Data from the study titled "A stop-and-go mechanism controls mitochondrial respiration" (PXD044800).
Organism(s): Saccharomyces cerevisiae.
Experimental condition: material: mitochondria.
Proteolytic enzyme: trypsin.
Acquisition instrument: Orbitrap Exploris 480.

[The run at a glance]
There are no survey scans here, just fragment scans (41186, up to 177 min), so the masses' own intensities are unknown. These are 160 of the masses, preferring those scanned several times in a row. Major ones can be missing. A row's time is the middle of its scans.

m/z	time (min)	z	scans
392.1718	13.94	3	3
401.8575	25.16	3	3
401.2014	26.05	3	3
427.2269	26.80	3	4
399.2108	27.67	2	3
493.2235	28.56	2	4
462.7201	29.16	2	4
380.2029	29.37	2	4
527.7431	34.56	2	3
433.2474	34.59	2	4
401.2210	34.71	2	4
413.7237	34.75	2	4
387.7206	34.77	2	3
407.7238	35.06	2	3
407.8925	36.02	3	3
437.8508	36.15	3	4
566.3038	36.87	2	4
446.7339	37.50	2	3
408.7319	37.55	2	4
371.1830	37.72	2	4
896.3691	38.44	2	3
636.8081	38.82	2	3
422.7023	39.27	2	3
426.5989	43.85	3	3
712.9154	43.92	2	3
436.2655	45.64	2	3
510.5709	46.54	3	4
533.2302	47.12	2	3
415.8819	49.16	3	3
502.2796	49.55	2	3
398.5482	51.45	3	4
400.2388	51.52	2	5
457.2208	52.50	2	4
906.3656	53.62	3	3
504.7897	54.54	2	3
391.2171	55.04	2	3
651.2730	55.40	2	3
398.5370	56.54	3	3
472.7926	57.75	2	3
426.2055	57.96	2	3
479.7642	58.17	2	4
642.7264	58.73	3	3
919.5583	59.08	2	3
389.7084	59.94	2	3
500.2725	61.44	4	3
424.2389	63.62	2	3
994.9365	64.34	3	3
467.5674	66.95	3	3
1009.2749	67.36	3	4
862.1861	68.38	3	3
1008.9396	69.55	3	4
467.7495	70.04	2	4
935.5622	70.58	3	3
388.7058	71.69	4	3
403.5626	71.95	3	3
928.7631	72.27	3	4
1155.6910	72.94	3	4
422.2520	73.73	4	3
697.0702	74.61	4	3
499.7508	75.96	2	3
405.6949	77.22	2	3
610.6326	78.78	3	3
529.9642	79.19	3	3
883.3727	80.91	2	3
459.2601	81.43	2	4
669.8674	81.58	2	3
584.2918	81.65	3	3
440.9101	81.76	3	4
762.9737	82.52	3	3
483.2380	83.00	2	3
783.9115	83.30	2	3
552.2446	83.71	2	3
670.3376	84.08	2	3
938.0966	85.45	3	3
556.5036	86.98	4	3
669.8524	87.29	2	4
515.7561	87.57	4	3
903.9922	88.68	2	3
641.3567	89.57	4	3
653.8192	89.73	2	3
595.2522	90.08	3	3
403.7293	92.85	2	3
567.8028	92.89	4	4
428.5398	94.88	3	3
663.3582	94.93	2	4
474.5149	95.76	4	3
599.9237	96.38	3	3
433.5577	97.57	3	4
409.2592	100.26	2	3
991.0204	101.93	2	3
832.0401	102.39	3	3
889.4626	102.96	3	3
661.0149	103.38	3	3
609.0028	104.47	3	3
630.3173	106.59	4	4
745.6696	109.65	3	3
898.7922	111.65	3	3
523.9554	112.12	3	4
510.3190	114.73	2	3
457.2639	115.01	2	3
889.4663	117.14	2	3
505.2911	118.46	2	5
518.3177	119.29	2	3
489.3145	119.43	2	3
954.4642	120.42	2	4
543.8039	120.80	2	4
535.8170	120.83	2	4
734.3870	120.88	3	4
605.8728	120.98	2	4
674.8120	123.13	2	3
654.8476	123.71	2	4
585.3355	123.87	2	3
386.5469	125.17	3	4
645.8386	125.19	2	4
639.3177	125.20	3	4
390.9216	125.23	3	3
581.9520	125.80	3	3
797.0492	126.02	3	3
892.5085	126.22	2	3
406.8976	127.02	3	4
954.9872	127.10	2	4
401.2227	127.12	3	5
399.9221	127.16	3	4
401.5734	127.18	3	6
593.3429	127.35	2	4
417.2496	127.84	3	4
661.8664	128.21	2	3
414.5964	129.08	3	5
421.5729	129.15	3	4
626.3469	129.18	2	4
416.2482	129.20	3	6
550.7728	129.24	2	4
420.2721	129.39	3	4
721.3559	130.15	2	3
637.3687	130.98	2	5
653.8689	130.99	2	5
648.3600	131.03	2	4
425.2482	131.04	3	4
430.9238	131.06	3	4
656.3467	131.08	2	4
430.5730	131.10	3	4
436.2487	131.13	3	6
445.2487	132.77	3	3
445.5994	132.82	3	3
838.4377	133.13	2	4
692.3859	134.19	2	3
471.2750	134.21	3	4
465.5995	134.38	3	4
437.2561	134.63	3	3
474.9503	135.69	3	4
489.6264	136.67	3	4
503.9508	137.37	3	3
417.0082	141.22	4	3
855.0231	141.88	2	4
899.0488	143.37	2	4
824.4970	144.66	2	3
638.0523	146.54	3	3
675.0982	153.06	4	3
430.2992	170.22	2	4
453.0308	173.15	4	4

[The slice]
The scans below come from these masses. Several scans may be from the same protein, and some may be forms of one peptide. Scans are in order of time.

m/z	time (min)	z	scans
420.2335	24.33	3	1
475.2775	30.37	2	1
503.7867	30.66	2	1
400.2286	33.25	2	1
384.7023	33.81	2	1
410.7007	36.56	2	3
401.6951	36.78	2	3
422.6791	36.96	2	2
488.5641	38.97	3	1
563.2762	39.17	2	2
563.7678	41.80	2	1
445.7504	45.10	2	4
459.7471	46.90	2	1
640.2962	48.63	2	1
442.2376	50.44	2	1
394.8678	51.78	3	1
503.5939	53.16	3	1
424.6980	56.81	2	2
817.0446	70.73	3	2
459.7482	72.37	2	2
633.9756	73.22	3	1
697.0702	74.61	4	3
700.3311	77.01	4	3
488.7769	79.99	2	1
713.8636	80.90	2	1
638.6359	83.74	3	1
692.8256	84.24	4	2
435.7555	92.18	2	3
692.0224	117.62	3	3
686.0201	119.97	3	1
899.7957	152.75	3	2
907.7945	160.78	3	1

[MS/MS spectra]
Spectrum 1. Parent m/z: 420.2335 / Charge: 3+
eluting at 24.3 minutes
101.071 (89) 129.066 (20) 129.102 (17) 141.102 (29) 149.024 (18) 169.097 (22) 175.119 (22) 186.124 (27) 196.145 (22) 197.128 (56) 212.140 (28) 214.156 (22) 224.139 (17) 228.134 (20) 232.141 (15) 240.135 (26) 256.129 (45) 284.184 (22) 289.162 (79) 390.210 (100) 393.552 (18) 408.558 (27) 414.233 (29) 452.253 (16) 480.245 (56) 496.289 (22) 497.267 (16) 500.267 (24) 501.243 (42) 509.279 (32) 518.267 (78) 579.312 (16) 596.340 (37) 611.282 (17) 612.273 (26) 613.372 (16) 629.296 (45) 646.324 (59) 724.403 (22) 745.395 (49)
Interpretation: QLSK[+57.0215]VQQTGGR (75%)
Source protein: Prohibitin-2 (PHB2, P50085), if the peptide is right
Assignments:
101.071	a1
175.119	y1
214.156	a2
224.139	b2-H2O
228.134	internal VQ
232.141	y2
289.162	y3
390.210	y4
414.233	parent-H2O 3+
496.289	b4-H2O
497.267	b4-NH3
501.243	y5-NH3
509.279	y9 2+
518.267	y5
596.340	b5-NH3
613.372	b5
629.296	y6-NH3
646.324	y6
724.403	b6-NH3
745.395	y7

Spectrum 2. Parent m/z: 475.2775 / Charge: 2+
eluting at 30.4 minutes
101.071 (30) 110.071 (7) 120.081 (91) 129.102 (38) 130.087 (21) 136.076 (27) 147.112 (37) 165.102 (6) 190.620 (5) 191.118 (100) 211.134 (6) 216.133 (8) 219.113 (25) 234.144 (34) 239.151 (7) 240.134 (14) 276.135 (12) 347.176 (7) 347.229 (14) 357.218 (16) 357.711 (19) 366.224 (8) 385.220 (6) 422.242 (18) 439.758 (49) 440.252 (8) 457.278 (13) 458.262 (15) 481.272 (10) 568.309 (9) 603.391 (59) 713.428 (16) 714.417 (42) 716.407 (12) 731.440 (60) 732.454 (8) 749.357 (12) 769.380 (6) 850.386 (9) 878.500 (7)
Interpretation: AFQKQLSK (99%)
Source protein: Prohibitin-2 (PHB2, P50085)
Assignments:
101.071	imm(Q)
120.081	imm(F)
129.102	y1-H2O
130.087	y1-NH3
147.112	y1
191.118	a2
216.133	y2-H2O
219.113	b2
234.144	y2
276.135	internal FQ
347.176	b3
347.229	y3
357.218	y6-H2O 2+
357.711	y6-NH3 2+
366.224	y6 2+
385.220	internal QKQ
439.758	y7 2+
457.278	y4-H2O
458.262	y4-NH3
713.428	y6-H2O
714.417	y6-NH3
716.407	b6
731.440	y6
878.500	y7

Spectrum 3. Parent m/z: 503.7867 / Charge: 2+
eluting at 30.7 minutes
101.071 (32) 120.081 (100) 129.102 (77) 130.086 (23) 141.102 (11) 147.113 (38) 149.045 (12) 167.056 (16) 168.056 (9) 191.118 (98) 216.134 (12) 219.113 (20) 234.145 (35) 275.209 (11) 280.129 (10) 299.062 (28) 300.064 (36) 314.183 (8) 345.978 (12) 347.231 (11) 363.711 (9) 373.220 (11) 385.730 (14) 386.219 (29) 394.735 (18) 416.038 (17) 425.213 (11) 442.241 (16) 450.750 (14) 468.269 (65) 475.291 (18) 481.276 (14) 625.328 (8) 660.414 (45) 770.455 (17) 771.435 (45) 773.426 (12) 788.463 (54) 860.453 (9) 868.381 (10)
Compared with scan 2, this peptide measures about 57.02 Da heavier. The peaks in common include that scan's b2, y1, y2 and y3. Moved by the same mass, divided by the ion's charge: scan 2's b6 to 773.426, y6 to 788.463, y6 2+ to 394.735, y7 2+ to 468.269.
Interpretation: AFQK[+57.0215]QLSK (90%)
Source protein: Prohibitin-2 (PHB2, P50085)
Assignments:
101.071	imm(Q)
120.081	imm(F)
129.102	y1-H2O
130.086	y1-NH3
147.113	y1
191.118	a2
216.134	y2-H2O
219.113	b2
234.145	y2
314.183	internal QK[+57.0215]
347.231	y3
385.730	y6-H2O 2+
386.219	y6-NH3 2+
394.735	y6 2+
442.241	internal QK[+57.0215]Q
468.269	y7 2+
475.291	y4
660.414	y5
770.455	y6-H2O
771.435	y6-NH3
773.426	b6
788.463	y6
860.453	b7

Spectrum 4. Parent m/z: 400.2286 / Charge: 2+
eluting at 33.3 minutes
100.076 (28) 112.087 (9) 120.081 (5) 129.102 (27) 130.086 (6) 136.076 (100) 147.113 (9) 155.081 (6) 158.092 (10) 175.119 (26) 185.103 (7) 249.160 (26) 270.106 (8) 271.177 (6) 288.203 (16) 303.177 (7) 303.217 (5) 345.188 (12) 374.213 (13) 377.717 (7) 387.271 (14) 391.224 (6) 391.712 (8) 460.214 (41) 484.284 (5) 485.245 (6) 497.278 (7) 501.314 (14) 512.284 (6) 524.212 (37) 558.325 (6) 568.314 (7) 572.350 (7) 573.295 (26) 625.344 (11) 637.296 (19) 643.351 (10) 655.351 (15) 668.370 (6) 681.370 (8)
Interpretation: [+27.9949]-RLQAAGR (55%)
Source protein: Rhomboid protein 1, mitochondrial (PCP1, P53259), if the peptide is right
Assignments:
112.087	imm(R-NH3)
158.092	y1-NH3
175.119	y1
185.103	b1
303.177	y3
374.213	y4
391.224	parent-H2O 2+
391.712	parent-NH3 2+
485.245	y5-NH3
497.278	b4
568.314	b5
625.344	b6

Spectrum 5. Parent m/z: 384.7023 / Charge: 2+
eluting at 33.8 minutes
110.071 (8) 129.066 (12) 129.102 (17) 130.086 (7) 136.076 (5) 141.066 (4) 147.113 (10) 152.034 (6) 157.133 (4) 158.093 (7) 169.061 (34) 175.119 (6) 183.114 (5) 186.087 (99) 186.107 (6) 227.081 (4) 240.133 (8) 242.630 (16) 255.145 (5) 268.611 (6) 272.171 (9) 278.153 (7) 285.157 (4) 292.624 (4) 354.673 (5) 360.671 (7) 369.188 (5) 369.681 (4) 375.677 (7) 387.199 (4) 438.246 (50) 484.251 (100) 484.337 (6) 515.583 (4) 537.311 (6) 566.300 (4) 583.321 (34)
Interpretation: GQVPS[+27.9949]PR (90%)
Source protein: Prohibitin-2 (PHB2, P50085)
Assignments:
158.093	a2
169.061	b2-NH3
175.119	y1
186.087	b2
242.630	y4 2+
255.145	y2-NH3
272.171	y2
285.157	b3
369.188	y3-H2O
387.199	y3
484.251	y4
583.321	y5

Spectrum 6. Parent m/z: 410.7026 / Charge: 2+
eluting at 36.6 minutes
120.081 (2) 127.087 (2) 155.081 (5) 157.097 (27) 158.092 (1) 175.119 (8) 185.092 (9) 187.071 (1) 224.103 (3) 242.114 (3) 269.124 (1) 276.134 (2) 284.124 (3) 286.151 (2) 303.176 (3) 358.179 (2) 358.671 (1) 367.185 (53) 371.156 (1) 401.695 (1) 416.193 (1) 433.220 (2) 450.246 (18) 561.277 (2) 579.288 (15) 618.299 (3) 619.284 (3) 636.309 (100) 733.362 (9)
Interpretation: SPGEFQR (99%)
Source protein: Prohibitin-2 (PHB2, P50085)
Assignments:
120.081	imm(F)
127.087	internal PG-CO
155.081	internal PG
157.097	a2
158.092	y1-NH3
175.119	y1
185.092	b2
187.071	internal GE
224.103	b3-H2O
242.114	b3
276.134	internal FQ
284.124	internal PGE
286.151	y2-NH3
303.176	y2
358.179	y6-H2O 2+
358.671	y6-NH3 2+
367.185	y6 2+
371.156	b4
401.695	parent-H2O 2+
433.220	y3-NH3
450.246	y3
561.277	y4-H2O
579.288	y4
618.299	y5-H2O
619.284	y5-NH3
636.309	y5
733.362	y6

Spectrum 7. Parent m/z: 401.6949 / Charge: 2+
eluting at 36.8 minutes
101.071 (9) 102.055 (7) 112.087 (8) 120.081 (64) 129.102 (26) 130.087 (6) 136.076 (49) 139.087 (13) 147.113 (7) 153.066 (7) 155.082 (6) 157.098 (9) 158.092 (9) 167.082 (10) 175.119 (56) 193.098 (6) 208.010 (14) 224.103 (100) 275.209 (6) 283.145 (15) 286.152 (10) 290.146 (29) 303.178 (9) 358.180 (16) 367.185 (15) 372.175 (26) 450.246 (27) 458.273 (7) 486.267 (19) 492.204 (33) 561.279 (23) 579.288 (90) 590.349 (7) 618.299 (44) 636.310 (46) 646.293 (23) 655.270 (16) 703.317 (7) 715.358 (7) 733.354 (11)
Compared with scan 6, this peptide measures about 18.02 Da lighter. The peaks in common include scan 6's y1, y2, y3, y4, y5 and y6 2+. Moved by the same mass: scan 6's b2 to 167.082, b3 to 224.103.
Interpretation: S[-18.0106]PGEFQR (80%) or SPGE[-18.0106]FQR (5%)
Source protein: Prohibitin-2 (PHB2, P50085)
Assignments (first sequence):
101.071	imm(Q)
102.055	imm(E)
112.087	imm(R-NH3)
120.081	imm(F)
139.087	a2
155.082	internal PG
158.092	y1-NH3
167.082	b2
175.119	y1
224.103	b3
286.152	y2-NH3
290.146	y4 2+
303.178	y2
358.180	y6-H2O 2+
367.185	y6 2+
450.246	y3
561.279	y4-H2O
579.288	y4
618.299	y5-H2O
636.310	y5
715.358	y6-H2O

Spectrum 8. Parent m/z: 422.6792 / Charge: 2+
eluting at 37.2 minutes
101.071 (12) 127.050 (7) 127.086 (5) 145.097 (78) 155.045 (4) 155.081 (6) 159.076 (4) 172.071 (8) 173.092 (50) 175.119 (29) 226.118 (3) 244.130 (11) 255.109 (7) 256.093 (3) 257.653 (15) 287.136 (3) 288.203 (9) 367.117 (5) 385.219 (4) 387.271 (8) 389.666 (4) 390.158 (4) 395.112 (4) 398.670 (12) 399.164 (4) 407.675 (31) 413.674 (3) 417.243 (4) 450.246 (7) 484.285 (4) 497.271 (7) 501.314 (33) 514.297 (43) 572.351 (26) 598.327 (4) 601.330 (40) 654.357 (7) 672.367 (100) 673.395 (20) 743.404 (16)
Interpretation: no reliable match

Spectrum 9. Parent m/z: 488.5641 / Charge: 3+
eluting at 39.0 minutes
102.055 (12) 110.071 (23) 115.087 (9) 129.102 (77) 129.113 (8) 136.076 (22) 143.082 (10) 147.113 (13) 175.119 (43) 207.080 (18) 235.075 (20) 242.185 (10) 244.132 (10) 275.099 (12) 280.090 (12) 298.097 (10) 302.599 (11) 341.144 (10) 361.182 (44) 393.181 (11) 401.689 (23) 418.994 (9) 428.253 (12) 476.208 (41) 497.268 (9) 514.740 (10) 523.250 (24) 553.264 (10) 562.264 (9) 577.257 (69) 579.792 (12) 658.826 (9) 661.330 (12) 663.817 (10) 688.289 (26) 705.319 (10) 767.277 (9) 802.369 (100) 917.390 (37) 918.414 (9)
Interpretation: M[+15.9949]SALKDPQTDADR (99%)
Source protein: Cytochrome b-c1 complex subunit Rieske, mitochondrial (RIP1, P08067)
Assignments:
129.113	imm(R)
175.119	y1
207.080	a2
235.075	b2
242.185	internal LK
244.132	internal KD
341.144	internal DPQ
361.182	y3
401.689	y7 2+
428.253	internal ALKD
476.208	y4
514.740	y9-NH3 2+
523.250	y9 2+
577.257	y5
579.792	y10 2+
658.826	y12 2+
688.289	y6-NH3
705.319	y6
802.369	y7
917.390	y8

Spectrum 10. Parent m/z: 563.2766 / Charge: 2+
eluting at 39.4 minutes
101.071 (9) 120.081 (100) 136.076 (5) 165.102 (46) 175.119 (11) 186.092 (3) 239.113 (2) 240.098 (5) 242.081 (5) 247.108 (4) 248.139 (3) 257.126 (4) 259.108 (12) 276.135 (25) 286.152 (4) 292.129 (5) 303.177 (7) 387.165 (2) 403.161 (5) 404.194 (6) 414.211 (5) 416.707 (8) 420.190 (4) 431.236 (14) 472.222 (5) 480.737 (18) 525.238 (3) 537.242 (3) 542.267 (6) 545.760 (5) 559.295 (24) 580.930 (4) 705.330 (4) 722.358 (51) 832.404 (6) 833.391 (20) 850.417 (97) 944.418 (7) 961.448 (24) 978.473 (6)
Interpretation: FQQYQQQR (99%)
Source protein: Rhomboid protein 1, mitochondrial (PCP1, P53259)
Assignments:
101.071	imm(Q)
120.081	imm(F)
136.076	imm(Y)
175.119	y1
248.139	a2
257.126	internal QQ
259.108	b2-NH3
276.135	b2
286.152	y2-NH3
292.129	internal QY
303.177	y2
387.165	b3-NH3
404.194	b3
414.211	y3-NH3
420.190	internal QQY
431.236	y3
542.267	y4-NH3
559.295	y4
705.330	y5-NH3
722.358	y5
833.391	y6-NH3
850.417	y6
961.448	y7-NH3
978.473	y7

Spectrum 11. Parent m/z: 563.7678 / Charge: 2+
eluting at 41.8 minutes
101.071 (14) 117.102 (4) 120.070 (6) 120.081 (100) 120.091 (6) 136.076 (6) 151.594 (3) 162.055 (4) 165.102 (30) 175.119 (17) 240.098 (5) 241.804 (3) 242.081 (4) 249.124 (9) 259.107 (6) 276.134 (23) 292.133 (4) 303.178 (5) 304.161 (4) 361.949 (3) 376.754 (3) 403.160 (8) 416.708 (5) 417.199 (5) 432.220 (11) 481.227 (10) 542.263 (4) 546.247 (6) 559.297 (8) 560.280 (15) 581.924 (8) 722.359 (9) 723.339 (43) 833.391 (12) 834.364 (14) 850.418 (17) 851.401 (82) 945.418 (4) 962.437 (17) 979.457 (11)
Compared with scan 10, this peptide measures about 0.98 Da heavier. Recurring here: scan 10's b2, y1 and y2. Moved by the same mass: that scan's y3 to 432.220, y4 to 560.280, y5 to 723.339, y6 to 851.401, y7 to 979.457.
Interpretation: FQQYQQ[+0.9840]QR (50%) or FQQYQQQ[+0.9840]R (45%)
Source protein: Rhomboid protein 1, mitochondrial (PCP1, P53259)
Assignments (first sequence):
101.071	imm(Q)
120.081	imm(F)
136.076	imm(Y)
175.119	y1
259.107	b2-NH3
276.134	b2
303.178	y2
432.220	y3
560.280	y4
723.339	y5
834.364	y6-NH3
851.401	y6
962.437	y7-NH3
979.457	y7

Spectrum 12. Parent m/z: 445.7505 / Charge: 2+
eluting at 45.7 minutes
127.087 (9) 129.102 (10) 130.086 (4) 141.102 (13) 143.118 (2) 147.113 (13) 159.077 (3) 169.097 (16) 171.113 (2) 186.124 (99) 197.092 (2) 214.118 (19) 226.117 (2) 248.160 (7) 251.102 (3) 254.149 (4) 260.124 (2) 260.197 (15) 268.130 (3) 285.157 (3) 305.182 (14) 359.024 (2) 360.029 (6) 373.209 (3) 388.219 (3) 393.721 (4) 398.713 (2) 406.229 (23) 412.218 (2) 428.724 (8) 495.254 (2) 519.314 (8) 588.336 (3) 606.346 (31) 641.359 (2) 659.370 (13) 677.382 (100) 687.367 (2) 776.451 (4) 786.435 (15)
Interpretation: NVASLTGTK (99%)
Source protein: Prohibitin-2 (PHB2, P50085)
Assignments:
129.102	y1-H2O
130.086	y1-NH3
143.118	internal VA-CO
147.113	y1
159.077	internal AS
171.113	internal VA
186.124	a2
197.092	b2-NH3
214.118	b2
248.160	y2
260.124	internal TGT
268.130	b3-NH3
285.157	b3
305.182	y3
373.209	internal ASLT
388.219	y4-H2O
406.229	y4
519.314	y5
588.336	y6-H2O
606.346	y6
659.370	y7-H2O
677.382	y7
776.451	y8

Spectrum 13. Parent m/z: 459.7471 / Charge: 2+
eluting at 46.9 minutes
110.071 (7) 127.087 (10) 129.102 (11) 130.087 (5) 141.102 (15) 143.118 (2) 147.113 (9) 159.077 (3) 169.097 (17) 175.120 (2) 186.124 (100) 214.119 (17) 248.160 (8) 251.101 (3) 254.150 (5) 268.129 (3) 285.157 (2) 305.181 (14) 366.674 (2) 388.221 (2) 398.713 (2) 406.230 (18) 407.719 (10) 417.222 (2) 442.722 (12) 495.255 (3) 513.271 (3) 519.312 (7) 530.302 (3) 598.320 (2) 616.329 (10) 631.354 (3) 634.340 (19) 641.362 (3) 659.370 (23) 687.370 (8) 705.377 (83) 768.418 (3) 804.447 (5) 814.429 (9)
Against scan 12, this peptide measures about 27.99 Da heavier. Recurring here: that scan's b2, b3, y1, y2, y3, y4 and y5. Shifted by that mass: that scan's y6 to 634.340, y7 to 705.377, y8 to 804.447.
Interpretation: NVAS[+27.9949]LTGTK (90%)
Source protein: Prohibitin-2 (PHB2, P50085)
Assignments:
129.102	y1-H2O
130.087	y1-NH3
147.113	y1
159.077	internal TG
186.124	a2
214.119	b2
248.160	y2
268.129	b3-NH3
285.157	b3
305.181	y3
388.221	y4-H2O
406.230	y4
495.255	b5-H2O
513.271	b5
519.312	y5
616.329	y6-H2O
634.340	y6
687.370	y7-H2O
705.377	y7
804.447	y8

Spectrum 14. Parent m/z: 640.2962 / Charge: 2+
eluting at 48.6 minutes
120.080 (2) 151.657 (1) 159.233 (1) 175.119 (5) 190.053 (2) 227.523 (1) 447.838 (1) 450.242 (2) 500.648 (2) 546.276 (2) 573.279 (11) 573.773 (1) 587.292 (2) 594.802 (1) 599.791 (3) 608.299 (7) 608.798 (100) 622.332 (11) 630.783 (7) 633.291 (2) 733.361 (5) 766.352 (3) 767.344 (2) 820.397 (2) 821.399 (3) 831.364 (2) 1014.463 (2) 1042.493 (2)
Compared with scan 6, this peptide measures about 459.19 Da heavier. Recurring here: scan 6's y1, y3 and y6.
Interpretation: [+42.0106]-M[+15.9949]NRSPGEFQR (90%)
Source protein: Prohibitin-2 (PHB2, P50085)
Assignments:
120.080	imm(F)
175.119	y1
190.053	b1
450.242	y3
608.299	parent-CH4SO 2+
733.361	y6
766.352	b7-CH4SO
820.397	y7

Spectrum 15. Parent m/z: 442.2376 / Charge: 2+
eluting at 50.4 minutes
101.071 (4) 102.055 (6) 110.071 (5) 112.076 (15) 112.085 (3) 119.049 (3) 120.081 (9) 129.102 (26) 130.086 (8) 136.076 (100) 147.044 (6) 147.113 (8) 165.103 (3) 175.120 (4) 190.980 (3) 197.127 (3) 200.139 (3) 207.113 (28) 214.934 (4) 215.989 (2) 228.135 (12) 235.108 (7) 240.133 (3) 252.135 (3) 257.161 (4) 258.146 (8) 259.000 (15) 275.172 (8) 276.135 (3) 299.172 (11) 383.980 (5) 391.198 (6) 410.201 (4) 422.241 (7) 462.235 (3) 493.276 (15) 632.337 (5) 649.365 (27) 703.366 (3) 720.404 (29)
Interpretation: YAK[+27.9949]AFQK (90%)
Source protein: Prohibitin-2 (PHB2, P50085)
Assignments:
101.071	imm(Q)
120.081	imm(F)
129.102	y1-H2O
130.086	y1-NH3
136.076	imm(Y)
147.113	y1
200.139	internal AK[+27.9949]-CO
207.113	a2
228.135	internal AK[+27.9949]
235.108	b2
257.161	y2-H2O
258.146	y2-NH3
275.172	y2
276.135	internal FQ
299.172	internal AK[+27.9949]A
391.198	b3
422.241	y3
462.235	b4
493.276	y4
632.337	y5-NH3
649.365	y5
720.404	y6

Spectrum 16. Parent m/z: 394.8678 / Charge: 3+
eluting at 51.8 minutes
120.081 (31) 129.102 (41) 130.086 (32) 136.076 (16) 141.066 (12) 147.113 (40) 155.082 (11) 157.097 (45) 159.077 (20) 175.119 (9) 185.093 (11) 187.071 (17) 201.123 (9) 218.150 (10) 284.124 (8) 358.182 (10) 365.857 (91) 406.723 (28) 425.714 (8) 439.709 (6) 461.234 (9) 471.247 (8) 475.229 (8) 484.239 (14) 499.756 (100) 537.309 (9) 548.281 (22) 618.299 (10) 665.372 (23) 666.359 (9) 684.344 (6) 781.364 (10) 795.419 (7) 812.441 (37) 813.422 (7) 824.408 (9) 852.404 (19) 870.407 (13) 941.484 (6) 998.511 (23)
Compared with scan 6, the neutral mass is about 362.19 Da heavier. Recurring here: scan 6's b2. Moved by the same mass: that scan's y1 to 537.309 (y4 here), y2 to 665.372 (y5 here), y3 to 812.441 (y6 here), y4 to 941.484 (y7 here), y5 to 998.511 (y8 here).
Interpretation: SPGEFQRYAK (99%)
Source protein: Prohibitin-2 (PHB2, P50085)
Assignments:
120.081	imm(F)
129.102	y1-H2O
130.086	y1-NH3
136.076	imm(Y)
147.113	y1
155.082	internal PG
157.097	a2
159.077	internal GE-CO
185.093	b2
187.071	internal GE
201.123	y2-NH3
218.150	y2
284.124	internal PGE
365.857	y9 3+
406.723	y6 2+
471.247	y7 2+
499.756	y8 2+
537.309	y4
548.281	y9 2+
665.372	y5
795.419	y6-NH3
812.441	y6
941.484	y7
998.511	y8

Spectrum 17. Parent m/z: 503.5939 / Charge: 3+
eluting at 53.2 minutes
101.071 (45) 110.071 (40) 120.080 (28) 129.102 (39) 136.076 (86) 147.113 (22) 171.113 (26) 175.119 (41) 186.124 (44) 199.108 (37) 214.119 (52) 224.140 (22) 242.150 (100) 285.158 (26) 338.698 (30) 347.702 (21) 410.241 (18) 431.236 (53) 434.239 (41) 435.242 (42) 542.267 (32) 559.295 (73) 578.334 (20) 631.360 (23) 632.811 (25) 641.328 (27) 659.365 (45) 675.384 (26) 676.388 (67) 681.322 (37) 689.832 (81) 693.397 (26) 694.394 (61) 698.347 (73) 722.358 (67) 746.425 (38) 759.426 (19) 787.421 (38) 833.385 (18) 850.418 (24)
Compared with scan 10, the neutral mass is about 383.22 Da heavier. Shared peaks include scan 10's y1, y3, y4, y5 and y6. Moved by the same mass: scan 10's b2 to 659.365 (b5 here), b3 to 787.421 (b6 here).
Interpretation: LNRFQQYQQQR (99%)
Source protein: Rhomboid protein 1, mitochondrial (PCP1, P53259)
Assignments:
101.071	imm(Q)
120.080	imm(F)
136.076	imm(Y)
175.119	y1
431.236	y3
542.267	y4-NH3
559.295	y4
632.811	y9-NH3 2+
641.328	y9 2+
659.365	b5
689.832	y10-NH3 2+
698.347	y10 2+
722.358	y5
759.426	a6
787.421	b6
833.385	y6-NH3
850.418	y6

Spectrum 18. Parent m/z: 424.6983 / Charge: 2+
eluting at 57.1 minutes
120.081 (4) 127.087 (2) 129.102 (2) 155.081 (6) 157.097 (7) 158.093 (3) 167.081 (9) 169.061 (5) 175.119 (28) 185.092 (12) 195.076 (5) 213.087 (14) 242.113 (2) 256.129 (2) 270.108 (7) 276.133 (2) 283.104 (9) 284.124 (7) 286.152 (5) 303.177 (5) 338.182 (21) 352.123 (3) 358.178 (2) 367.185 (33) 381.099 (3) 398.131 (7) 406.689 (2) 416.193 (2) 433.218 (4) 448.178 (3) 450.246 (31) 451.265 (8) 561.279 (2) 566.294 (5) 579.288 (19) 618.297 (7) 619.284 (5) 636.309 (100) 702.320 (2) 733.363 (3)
Against scan 6, this peptide measures about 27.99 Da heavier. Recurring here: that scan's y1, y2, y3, y4, y5, y6 and y6 2+. Shifted by that mass: scan 6's b2 to 213.087, b3 to 270.108.
Interpretation: [+27.9949]-SPGEFQR (80%) or S[+27.9949]PGEFQR (10%)
Source protein: Prohibitin-2 (PHB2, P50085)
Assignments (first sequence):
120.081	imm(F)
127.087	internal PG-CO
155.081	internal PG
158.093	y1-NH3
175.119	y1
185.092	a2
195.076	b2-H2O
213.087	b2
242.113	a3
270.108	b3
276.133	internal FQ
284.124	internal PGE
286.152	y2-NH3
303.177	y2
358.178	y6-H2O 2+
367.185	y6 2+
433.218	y3-NH3
450.246	y3
561.279	y4-H2O
579.288	y4
618.297	y5-H2O
619.284	y5-NH3
636.309	y5
733.363	y6

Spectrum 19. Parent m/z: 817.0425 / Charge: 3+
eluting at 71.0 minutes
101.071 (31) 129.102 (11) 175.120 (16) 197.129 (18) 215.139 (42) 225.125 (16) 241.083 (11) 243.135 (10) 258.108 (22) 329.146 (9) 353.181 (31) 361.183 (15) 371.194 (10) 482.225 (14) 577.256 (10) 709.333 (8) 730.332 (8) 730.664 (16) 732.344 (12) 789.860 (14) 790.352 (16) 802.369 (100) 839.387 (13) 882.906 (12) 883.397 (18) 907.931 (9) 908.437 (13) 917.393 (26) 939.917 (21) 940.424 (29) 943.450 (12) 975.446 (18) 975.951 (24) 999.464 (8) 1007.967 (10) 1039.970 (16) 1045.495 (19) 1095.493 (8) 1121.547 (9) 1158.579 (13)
Against scan 9, this peptide measures about 985.44 Da heavier. The peaks in common include scan 9's y1, y3, y5, y7 and y8.
Interpretation: EIQEANSVDM[+15.9949]SALKDPQTDADR (99%)
Source protein: Cytochrome b-c1 complex subunit Rieske, mitochondrial (RIP1, P08067)
Assignments:
101.071	imm(Q)
175.120	y1
215.139	a2
225.125	b2-H2O
243.135	b2
258.108	internal QE
329.146	internal QEA
353.181	b3-H2O
361.183	y3
371.194	b3
482.225	b4-H2O
577.256	y5
732.344	y13 2+
789.860	y14 2+
802.369	y7
839.387	y15 2+
882.906	y16 2+
907.931	y17-CH4SO 2+
908.437	y17-CH4SO 2+ 13C
917.393	y8
939.917	y17 2+
940.424	y17 2+ 13C
943.450	y18-CH4SO 2+
975.446	y18 2+
975.951	y18 2+ 13C
1007.967	y19-CH4SO 2+
1039.970	y19 2+
1045.495	y9
1095.493	y20-NH3 2+
1158.579	y10

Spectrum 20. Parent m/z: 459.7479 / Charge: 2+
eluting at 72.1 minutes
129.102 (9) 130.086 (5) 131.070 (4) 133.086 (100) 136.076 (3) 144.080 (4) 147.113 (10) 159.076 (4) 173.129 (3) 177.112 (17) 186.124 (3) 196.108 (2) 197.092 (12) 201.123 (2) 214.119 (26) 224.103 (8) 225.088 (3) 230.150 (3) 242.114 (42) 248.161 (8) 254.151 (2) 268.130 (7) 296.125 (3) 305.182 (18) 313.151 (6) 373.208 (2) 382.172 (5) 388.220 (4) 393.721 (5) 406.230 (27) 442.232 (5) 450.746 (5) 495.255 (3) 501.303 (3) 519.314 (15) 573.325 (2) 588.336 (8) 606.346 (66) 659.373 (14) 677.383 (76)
The same precursor as scan 13, but 25 min later. A modification may sit on another residue here, which would move the fragments between the two sites. Shared peaks include scan 13's y1, y2, y3, y4 and y5.
Interpretation: [+27.9949]-NVASLTGTK (80%)
Source protein: Prohibitin-2 (PHB2, P50085), if the peptide is right
Assignments:
129.102	y1-H2O
130.086	y1-NH3
147.113	y1
159.076	internal AS
173.129	internal SL-CO
201.123	internal SL
214.119	a2
224.103	b2-H2O
225.088	b2-NH3
230.150	y2-H2O
242.114	b2
248.161	y2
296.125	b3-NH3
305.182	y3
313.151	b3
373.208	internal ASLT
382.172	b4-H2O
388.220	y4-H2O
406.230	y4
450.746	parent-H2O 2+
495.255	b5-H2O
501.303	y5-H2O
519.314	y5
588.336	y6-H2O
606.346	y6
659.373	y7-H2O
677.383	y7

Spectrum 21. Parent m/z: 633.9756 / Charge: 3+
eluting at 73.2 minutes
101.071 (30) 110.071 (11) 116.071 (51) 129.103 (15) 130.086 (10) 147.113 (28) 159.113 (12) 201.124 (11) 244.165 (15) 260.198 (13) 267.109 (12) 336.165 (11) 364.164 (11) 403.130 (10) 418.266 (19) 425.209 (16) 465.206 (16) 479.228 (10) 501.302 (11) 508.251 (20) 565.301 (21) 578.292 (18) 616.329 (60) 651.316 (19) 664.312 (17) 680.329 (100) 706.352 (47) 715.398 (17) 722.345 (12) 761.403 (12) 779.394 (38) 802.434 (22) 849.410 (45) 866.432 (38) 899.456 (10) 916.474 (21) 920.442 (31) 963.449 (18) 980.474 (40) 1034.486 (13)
Interpretation: TPHEIQE[+14.0157]ANSVDM[+15.9949]SALK (90%)
Source protein: Cytochrome b-c1 complex subunit Rieske, mitochondrial (RIP1, P08067)
Assignments:
101.071	imm(Q)
110.071	imm(H)
129.103	y1-H2O
130.086	y1-NH3
147.113	y1
201.124	y4-NH3 2+
260.198	y2
267.109	internal HE
336.165	b3
364.164	internal PHE
418.266	y4
425.209	b7 2+
465.206	b4
501.302	y5-CH4SO
508.251	internal HEIQ
565.301	y5
578.292	b5
616.329	y6-CH4SO
680.329	y6
706.352	b6
715.398	y7-CH4SO
779.394	y7
802.434	y8-CH4SO
849.410	b7
866.432	y8
916.474	y9-CH4SO
920.442	b8
963.449	y9-NH3
980.474	y9
1034.486	b9

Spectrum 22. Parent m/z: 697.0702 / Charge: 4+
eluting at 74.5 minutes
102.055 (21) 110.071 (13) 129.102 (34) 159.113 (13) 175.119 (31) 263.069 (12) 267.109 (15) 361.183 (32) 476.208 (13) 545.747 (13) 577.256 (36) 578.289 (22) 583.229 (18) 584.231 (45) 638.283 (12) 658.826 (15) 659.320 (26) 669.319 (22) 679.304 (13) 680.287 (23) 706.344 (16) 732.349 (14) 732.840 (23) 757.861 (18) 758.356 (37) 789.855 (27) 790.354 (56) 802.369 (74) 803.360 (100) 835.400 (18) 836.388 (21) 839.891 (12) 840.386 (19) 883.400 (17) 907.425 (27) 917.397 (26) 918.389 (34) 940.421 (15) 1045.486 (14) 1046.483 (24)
Against scan 19, the neutral mass is about 336.15 Da heavier. The peaks in common include scan 19's y1, y3 and y5.
Interpretation: TPHEIQEANSVDM[+15.9949]SALKDPQ[+0.9840]TDADR (80%)
Source protein: Cytochrome b-c1 complex subunit Rieske, mitochondrial (RIP1, P08067), if the peptide is right
Assignments:
102.055	imm(E)
110.071	imm(H)
175.119	y1
263.069	internal DM[+15.9949]
267.109	internal HE
361.183	y3
476.208	y4
545.747	b10-NH3 2+
577.256	y5
578.289	b5
659.320	y12 2+
706.344	b6
732.840	y13 2+
758.356	y14-CH4SO 2+
790.354	y14 2+
803.360	y7
835.400	b7
839.891	y15 2+
840.386	y15 2+ 13C
883.400	y16 2+
918.389	y8
940.421	y17 2+
1046.483	y9

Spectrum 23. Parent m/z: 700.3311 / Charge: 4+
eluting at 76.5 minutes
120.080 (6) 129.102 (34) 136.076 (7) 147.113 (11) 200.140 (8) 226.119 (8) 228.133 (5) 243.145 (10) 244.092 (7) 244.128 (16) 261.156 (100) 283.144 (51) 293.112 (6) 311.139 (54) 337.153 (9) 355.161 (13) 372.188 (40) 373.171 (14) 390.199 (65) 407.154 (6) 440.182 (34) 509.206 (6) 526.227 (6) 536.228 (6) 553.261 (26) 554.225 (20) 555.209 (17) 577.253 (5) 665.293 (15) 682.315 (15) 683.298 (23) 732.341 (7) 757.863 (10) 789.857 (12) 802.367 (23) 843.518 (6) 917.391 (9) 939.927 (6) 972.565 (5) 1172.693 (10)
Interpretation: TPHE[+14.0157]IQEANSVDM[+15.9949]SALKDPQTDADR (20%) or TPHEIQE[+14.0157]ANSVDM[+15.9949]SALKDPQTDADR (20%)
Source protein: Cytochrome b-c1 complex subunit Rieske, mitochondrial (RIP1, P08067), if the peptide is right
Assignments (first sequence):
577.253	y5
732.341	y13 2+
789.857	y14 2+
802.367	y7
917.391	y8
939.927	y17 2+

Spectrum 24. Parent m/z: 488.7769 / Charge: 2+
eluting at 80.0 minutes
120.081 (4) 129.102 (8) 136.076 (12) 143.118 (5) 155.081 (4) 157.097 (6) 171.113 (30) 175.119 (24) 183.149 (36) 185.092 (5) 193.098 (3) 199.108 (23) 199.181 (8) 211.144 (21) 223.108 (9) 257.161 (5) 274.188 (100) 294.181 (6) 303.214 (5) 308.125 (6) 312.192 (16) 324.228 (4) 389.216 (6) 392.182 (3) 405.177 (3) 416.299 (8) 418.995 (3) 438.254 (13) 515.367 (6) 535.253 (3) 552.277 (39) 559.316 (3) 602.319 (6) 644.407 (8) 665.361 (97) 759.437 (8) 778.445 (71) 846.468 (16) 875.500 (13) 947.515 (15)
Interpretation: TPIIYDVR (99%)
Source protein: Prohibitin-2 (PHB2, P50085)
Assignments:
136.076	imm(Y)
171.113	a2
175.119	y1
183.149	internal PI-CO
199.108	b2
211.144	internal PI
257.161	y2-NH3
274.188	y2
294.181	b3-H2O
312.192	b3
324.228	internal PII
389.216	y3
392.182	internal IYD
438.254	y7 2+
535.253	y4-NH3
552.277	y4
602.319	internal PIIYD
665.361	y5
778.445	y6
875.500	y7

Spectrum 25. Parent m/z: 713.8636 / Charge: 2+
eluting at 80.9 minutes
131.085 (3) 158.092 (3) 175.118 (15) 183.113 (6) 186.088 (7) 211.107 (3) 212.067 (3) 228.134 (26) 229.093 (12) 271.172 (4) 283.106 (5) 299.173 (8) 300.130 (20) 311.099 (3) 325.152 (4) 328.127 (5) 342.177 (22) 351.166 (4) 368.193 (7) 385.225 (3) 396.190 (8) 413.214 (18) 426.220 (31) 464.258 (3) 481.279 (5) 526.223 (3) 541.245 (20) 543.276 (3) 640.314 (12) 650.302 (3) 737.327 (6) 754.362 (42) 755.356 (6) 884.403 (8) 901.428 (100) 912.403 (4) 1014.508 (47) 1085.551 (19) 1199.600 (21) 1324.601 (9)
Interpretation: INNALFNVDGGHR (99%)
Source protein: Prohibitin-2 (PHB2, P50085)
Assignments:
158.092	y1-NH3
175.118	y1
186.088	internal NA
211.107	b2-NH3
228.134	b2
229.093	internal NN
299.173	internal NAL
300.130	internal NNA
325.152	b3-NH3
342.177	b3
396.190	b4-NH3
413.214	b4
426.220	y4
541.245	y5
543.276	y10 2+
640.314	y6
737.327	y7-NH3
754.362	y7
884.403	y8-NH3
901.428	y8
1014.508	y9
1085.551	y10
1199.600	y11

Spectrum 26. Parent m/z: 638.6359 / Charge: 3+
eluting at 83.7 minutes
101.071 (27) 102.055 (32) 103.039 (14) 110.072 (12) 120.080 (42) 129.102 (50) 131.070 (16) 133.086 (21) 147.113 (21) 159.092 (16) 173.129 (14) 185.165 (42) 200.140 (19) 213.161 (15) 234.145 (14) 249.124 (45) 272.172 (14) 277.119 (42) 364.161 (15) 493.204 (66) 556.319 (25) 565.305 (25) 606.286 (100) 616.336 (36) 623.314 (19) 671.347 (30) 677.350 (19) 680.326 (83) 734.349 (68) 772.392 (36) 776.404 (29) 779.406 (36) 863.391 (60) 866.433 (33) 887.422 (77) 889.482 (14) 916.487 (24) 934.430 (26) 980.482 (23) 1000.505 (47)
Against scan 21, this peptide measures about 13.98 Da heavier. Recurring here: scan 21's y1, y5, y6, y7, y8 and y9. Shifted by that mass: scan 21's b7 to 863.391, b8 to 934.430.
Interpretation: [+27.9949]-TPHEIQEANSVDM[+15.9949]SALK (70%) or T[+27.9949]PHEIQEANSVDM[+15.9949]SALK (10%)
Source protein: Cytochrome b-c1 complex subunit Rieske, mitochondrial (RIP1, P08067), if the peptide is right
Assignments (first sequence):
101.071	imm(Q)
102.055	a1
110.072	imm(H)
129.102	y1-H2O
147.113	y1
364.161	b3
493.204	b4
565.305	y5
606.286	b5
616.336	y6-CH4SO
680.326	y6
734.349	b6
779.406	y7
863.391	b7
866.433	y8
934.430	b8
980.482	y9

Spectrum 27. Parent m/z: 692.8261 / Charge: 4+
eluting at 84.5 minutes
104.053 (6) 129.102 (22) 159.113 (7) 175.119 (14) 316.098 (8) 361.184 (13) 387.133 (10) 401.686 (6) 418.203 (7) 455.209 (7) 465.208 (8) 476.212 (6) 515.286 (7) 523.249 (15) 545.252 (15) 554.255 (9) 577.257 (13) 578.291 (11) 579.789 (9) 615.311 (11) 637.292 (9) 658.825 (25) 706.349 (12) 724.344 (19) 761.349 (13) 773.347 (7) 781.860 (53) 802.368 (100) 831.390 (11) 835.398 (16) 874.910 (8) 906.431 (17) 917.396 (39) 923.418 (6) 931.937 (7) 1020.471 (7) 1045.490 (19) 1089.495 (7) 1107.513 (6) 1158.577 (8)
Compared with scan 19, this peptide measures about 319.17 Da heavier. Shared peaks include scan 19's y1, y3, y5, y7, y8, y9 and y10.
Interpretation: TPHEIQEANSVDMSALKDPQTDADR (99%)
Source protein: Cytochrome b-c1 complex subunit Rieske, mitochondrial (RIP1, P08067)
Assignments:
104.053	imm(M)
175.119	y1
361.184	y3
401.686	y7 2+
418.203	b7 2+
465.208	b4
476.212	y4
523.249	y9 2+
545.252	b10-H2O 2+
554.255	b10 2+
577.257	y5
578.291	b5
579.789	y10 2+
615.311	y11 2+
658.825	y12 2+
706.349	b6
724.344	y13 2+
773.347	y14-NH3 2+
781.860	y14 2+
802.368	y7
831.390	y15 2+
835.398	b7
874.910	y16 2+
906.431	b8
917.396	y8
923.418	y17-NH3 2+
931.937	y17 2+
1020.471	b9
1045.490	y9
1089.495	b10-H2O
1107.513	b10
1158.577	y10

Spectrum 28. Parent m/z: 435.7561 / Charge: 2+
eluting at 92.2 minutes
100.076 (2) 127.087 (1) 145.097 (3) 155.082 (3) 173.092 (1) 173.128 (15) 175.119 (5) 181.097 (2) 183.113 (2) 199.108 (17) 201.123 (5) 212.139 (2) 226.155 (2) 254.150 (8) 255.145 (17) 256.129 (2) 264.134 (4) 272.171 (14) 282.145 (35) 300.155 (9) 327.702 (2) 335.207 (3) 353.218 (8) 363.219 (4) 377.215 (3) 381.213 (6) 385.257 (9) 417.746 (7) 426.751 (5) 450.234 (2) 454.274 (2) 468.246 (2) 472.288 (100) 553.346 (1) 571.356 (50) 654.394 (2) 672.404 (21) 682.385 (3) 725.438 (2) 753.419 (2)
Interpretation: TPLSPSLR (60%)
Source protein: Uncharacterized protein (SCY_0015, A7A0A4), if the peptide is right
Assignments:
173.128	internal LS-CO
175.119	y1
181.097	b2-H2O
183.113	internal LS-H2O
199.108	b2
201.123	internal LS
327.702	y6-H2O 2+
381.213	b4-H2O
426.751	parent-H2O 2+
454.274	y4-H2O
472.288	y4
654.394	y6-H2O
672.404	y6

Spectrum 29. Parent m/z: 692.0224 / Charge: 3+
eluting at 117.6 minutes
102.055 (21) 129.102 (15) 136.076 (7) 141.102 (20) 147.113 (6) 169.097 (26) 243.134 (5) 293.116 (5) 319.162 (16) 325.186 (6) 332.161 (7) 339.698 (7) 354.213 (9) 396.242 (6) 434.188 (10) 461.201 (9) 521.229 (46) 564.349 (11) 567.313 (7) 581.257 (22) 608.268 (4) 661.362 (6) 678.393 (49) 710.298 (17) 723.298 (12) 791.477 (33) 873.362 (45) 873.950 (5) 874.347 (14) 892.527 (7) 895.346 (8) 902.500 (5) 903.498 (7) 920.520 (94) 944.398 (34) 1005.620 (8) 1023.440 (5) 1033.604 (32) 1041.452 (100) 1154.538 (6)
Interpretation: KGPAPLNLEIPAYEFDGDK (99%)
Source protein: Cytochrome b-c1 complex subunit Rieske, mitochondrial (RIP1, P08067)
Assignments:
102.055	imm(E)
129.102	y1-H2O
136.076	imm(Y)
147.113	y1
169.097	b2-NH3
243.134	internal LE
293.116	internal YE
319.162	y3
325.186	internal PLN
332.161	internal PAY
339.698	b7 2+
354.213	b4
396.242	b8 2+
434.188	y4
461.201	internal PAYE
521.229	y9 2+
564.349	b6
567.313	internal PLNLE
581.257	y5
608.268	internal PAYEF
661.362	b7-NH3
678.393	b7
710.298	y6
723.298	internal PAYEFD
791.477	b8
873.362	y7
892.527	a9
903.498	b9-NH3
920.520	b9
944.398	y8
1023.440	y9-H2O
1033.604	b10
1041.452	y9
1154.538	y10

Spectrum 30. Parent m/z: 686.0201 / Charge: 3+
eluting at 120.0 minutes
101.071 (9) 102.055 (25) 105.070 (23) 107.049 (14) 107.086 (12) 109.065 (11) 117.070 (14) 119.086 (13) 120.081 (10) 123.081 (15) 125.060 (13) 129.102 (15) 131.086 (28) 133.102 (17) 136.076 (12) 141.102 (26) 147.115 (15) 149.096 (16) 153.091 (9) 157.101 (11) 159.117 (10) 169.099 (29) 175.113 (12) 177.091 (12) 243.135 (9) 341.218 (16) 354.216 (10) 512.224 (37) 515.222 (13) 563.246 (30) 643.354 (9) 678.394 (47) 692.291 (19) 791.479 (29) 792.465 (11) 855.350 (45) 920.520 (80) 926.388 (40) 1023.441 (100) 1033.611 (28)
Interpretation: KGPAPLNLEIPAYEFD[-18.0106]GDK (45%) or KGPAPLNLEIPAYEFDGD[-18.0106]K (40%)
Source protein: Cytochrome b-c1 complex subunit Rieske, mitochondrial (RIP1, P08067)
Assignments (first sequence):
102.055	imm(E)
120.081	imm(F)
129.102	y1-H2O
136.076	imm(Y)
147.115	y1
169.099	b2-NH3
243.135	internal LE
341.218	internal LNL
354.216	b4
512.224	y9 2+
563.246	y5
678.394	b7
692.291	y6
791.479	b8
855.350	y7
920.520	b9
926.388	y8
1023.441	y9
1033.611	b10

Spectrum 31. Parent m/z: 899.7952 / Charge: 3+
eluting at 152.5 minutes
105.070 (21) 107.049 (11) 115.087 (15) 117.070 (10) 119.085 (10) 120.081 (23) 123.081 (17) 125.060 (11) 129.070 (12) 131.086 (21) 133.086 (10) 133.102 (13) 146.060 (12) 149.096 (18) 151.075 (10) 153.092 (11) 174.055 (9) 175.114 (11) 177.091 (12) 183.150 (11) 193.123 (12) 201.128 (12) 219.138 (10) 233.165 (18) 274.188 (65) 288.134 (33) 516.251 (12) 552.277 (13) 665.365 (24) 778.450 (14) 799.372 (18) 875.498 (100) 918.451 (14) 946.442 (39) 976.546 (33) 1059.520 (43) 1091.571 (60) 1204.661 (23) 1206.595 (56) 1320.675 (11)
Relative to scan 24, this peptide measures about 1720.82 Da heavier. The peaks in common include scan 24's y2, y4, y5, y6 and y7.
Interpretation: IFNEGTHFIFPW[+3.9949]LDTPIIYDVR (90%)
Source protein: Prohibitin-2 (PHB2, P50085)
Assignments:
120.081	imm(F)
233.165	a2
274.188	y2
288.134	internal PW[+3.9949]
552.277	y4
665.365	y5
778.450	y6
799.372	b7
875.498	y7
918.451	a8
946.442	b8
976.546	y8
1059.520	b9
1091.571	y9
1204.661	y10
1206.595	b10

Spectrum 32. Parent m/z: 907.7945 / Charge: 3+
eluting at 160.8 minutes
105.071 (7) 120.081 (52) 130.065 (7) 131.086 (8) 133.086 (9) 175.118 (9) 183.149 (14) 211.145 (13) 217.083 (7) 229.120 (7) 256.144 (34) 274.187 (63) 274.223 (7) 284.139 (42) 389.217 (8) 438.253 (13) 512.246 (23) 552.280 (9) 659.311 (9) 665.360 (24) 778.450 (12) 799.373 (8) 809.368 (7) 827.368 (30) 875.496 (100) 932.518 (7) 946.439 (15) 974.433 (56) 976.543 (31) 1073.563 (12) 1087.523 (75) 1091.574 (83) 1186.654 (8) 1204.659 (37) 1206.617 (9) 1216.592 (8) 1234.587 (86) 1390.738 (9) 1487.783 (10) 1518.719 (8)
Against scan 31, the neutral mass is about 24.00 Da heavier. The peaks in common include that scan's y2, y4, y5, y6, y7, y8, y9 and y10.
Interpretation: [+27.9949]-IFNEGTHFIFPWLDTPIIYDVR (85%)
Source protein: Prohibitin-2 (PHB2, P50085)
Assignments:
120.081	imm(F)
175.118	y1
183.149	internal PI-CO
211.145	internal PI
217.083	internal DT
229.120	internal LD
256.144	internal PW-CO
274.187	y2
284.139	internal PW
389.217	y3
438.253	y7 2+
552.280	y4
665.360	y5
778.450	y6
799.373	a7
809.368	b7-H2O
827.368	b7
875.496	y7
946.439	a8
974.433	b8
976.543	y8
1073.563	y9-H2O
1087.523	b9
1091.574	y9
1186.654	y10-H2O
1204.659	y10
1216.592	b10-H2O
1234.587	b10
1390.738	y11
1487.783	y12

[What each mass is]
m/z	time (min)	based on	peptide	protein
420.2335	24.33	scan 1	QLSK[+57.0215]VQQTGGR (uncertain)	PHB2, if the peptide is right
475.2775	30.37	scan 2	AFQKQLSK	PHB2
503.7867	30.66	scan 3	AFQK[+57.0215]QLSK	PHB2
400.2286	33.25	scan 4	[+27.9949]-RLQAAGR (uncertain)	PCP1, if the peptide is right
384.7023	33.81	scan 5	GQVPS[+27.9949]PR	PHB2
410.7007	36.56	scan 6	SPGEFQR	PHB2
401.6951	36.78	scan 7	S[-18.0106]PGEFQR (site uncertain)	PHB2
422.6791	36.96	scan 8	unassigned	-
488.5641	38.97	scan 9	M[+15.9949]SALKDPQTDADR	RIP1
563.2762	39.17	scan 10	FQQYQQQR	PCP1
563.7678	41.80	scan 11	FQQYQQ[+0.9840]QR (site uncertain)	PCP1
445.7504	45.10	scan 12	NVASLTGTK	PHB2
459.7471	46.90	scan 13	NVAS[+27.9949]LTGTK	PHB2
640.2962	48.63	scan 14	[+42.0106]-M[+15.9949]NRSPGEFQR	PHB2
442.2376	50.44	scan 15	YAK[+27.9949]AFQK	PHB2
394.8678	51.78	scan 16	SPGEFQRYAK	PHB2
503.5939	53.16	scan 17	LNRFQQYQQQR	PCP1
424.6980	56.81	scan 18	[+27.9949]-SPGEFQR (site uncertain)	PHB2
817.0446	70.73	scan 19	EIQEANSVDM[+15.9949]SALKDPQTDADR	RIP1
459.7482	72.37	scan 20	[+27.9949]-NVASLTGTK (uncertain)	PHB2, if the peptide is right
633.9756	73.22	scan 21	TPHEIQE[+14.0157]ANSVDM[+15.9949]SALK	RIP1
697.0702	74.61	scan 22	TPHEIQEANSVDM[+15.9949]SALKDPQ[+0.9840]TDADR (uncertain)	RIP1, if the peptide is right
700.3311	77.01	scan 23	TPHE[+14.0157]IQEANSVDM[+15.9949]SALKDPQTDADR (only a guess)	RIP1, if the peptide is right
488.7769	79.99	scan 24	TPIIYDVR	PHB2
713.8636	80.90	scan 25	INNALFNVDGGHR	PHB2
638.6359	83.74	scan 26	[+27.9949]-TPHEIQEANSVDM[+15.9949]SALK (uncertain)	RIP1, if the peptide is right
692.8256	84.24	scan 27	TPHEIQEANSVDMSALKDPQTDADR	RIP1
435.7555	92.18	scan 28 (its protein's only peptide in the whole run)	TPLSPSLR (uncertain)	Uncharacterized protein (A7A0A4), if the peptide is right (rests on one peptide)
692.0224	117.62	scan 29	KGPAPLNLEIPAYEFDGDK	RIP1
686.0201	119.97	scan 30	KGPAPLNLEIPAYEFD[-18.0106]GDK (site uncertain)	RIP1
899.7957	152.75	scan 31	IFNEGTHFIFPW[+3.9949]LDTPIIYDVR	PHB2
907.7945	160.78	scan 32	[+27.9949]-IFNEGTHFIFPWLDTPIIYDVR	PHB2

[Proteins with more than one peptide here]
- Scans 2, 3, 5, 6, 7, 12, 13, 14, 15, 16, 18, 24, 25, 31 and 32: 10 peptides of Prohibitin-2 (PHB2, P50085). These scans cover residues 1-21, 29-35, 54-66, 80-101 and 106-114 of its 310 residues. Scans 1 and 20 may belong here too.
- Scans 9, 19, 21, 27, 29 and 30: 5 peptides of Cytochrome b-c1 complex subunit Rieske, mitochondrial (RIP1, P08067). These scans cover residues 122-146 and 193-211 of its 215 residues. Scans 22, 23 and 26 may belong here too.
- Scans 10, 11 and 17: 2 peptides of Rhomboid protein 1, mitochondrial (PCP1, P53259). These scans cover residues 91-101 of its 346 residues. Scan 4 may belong here too.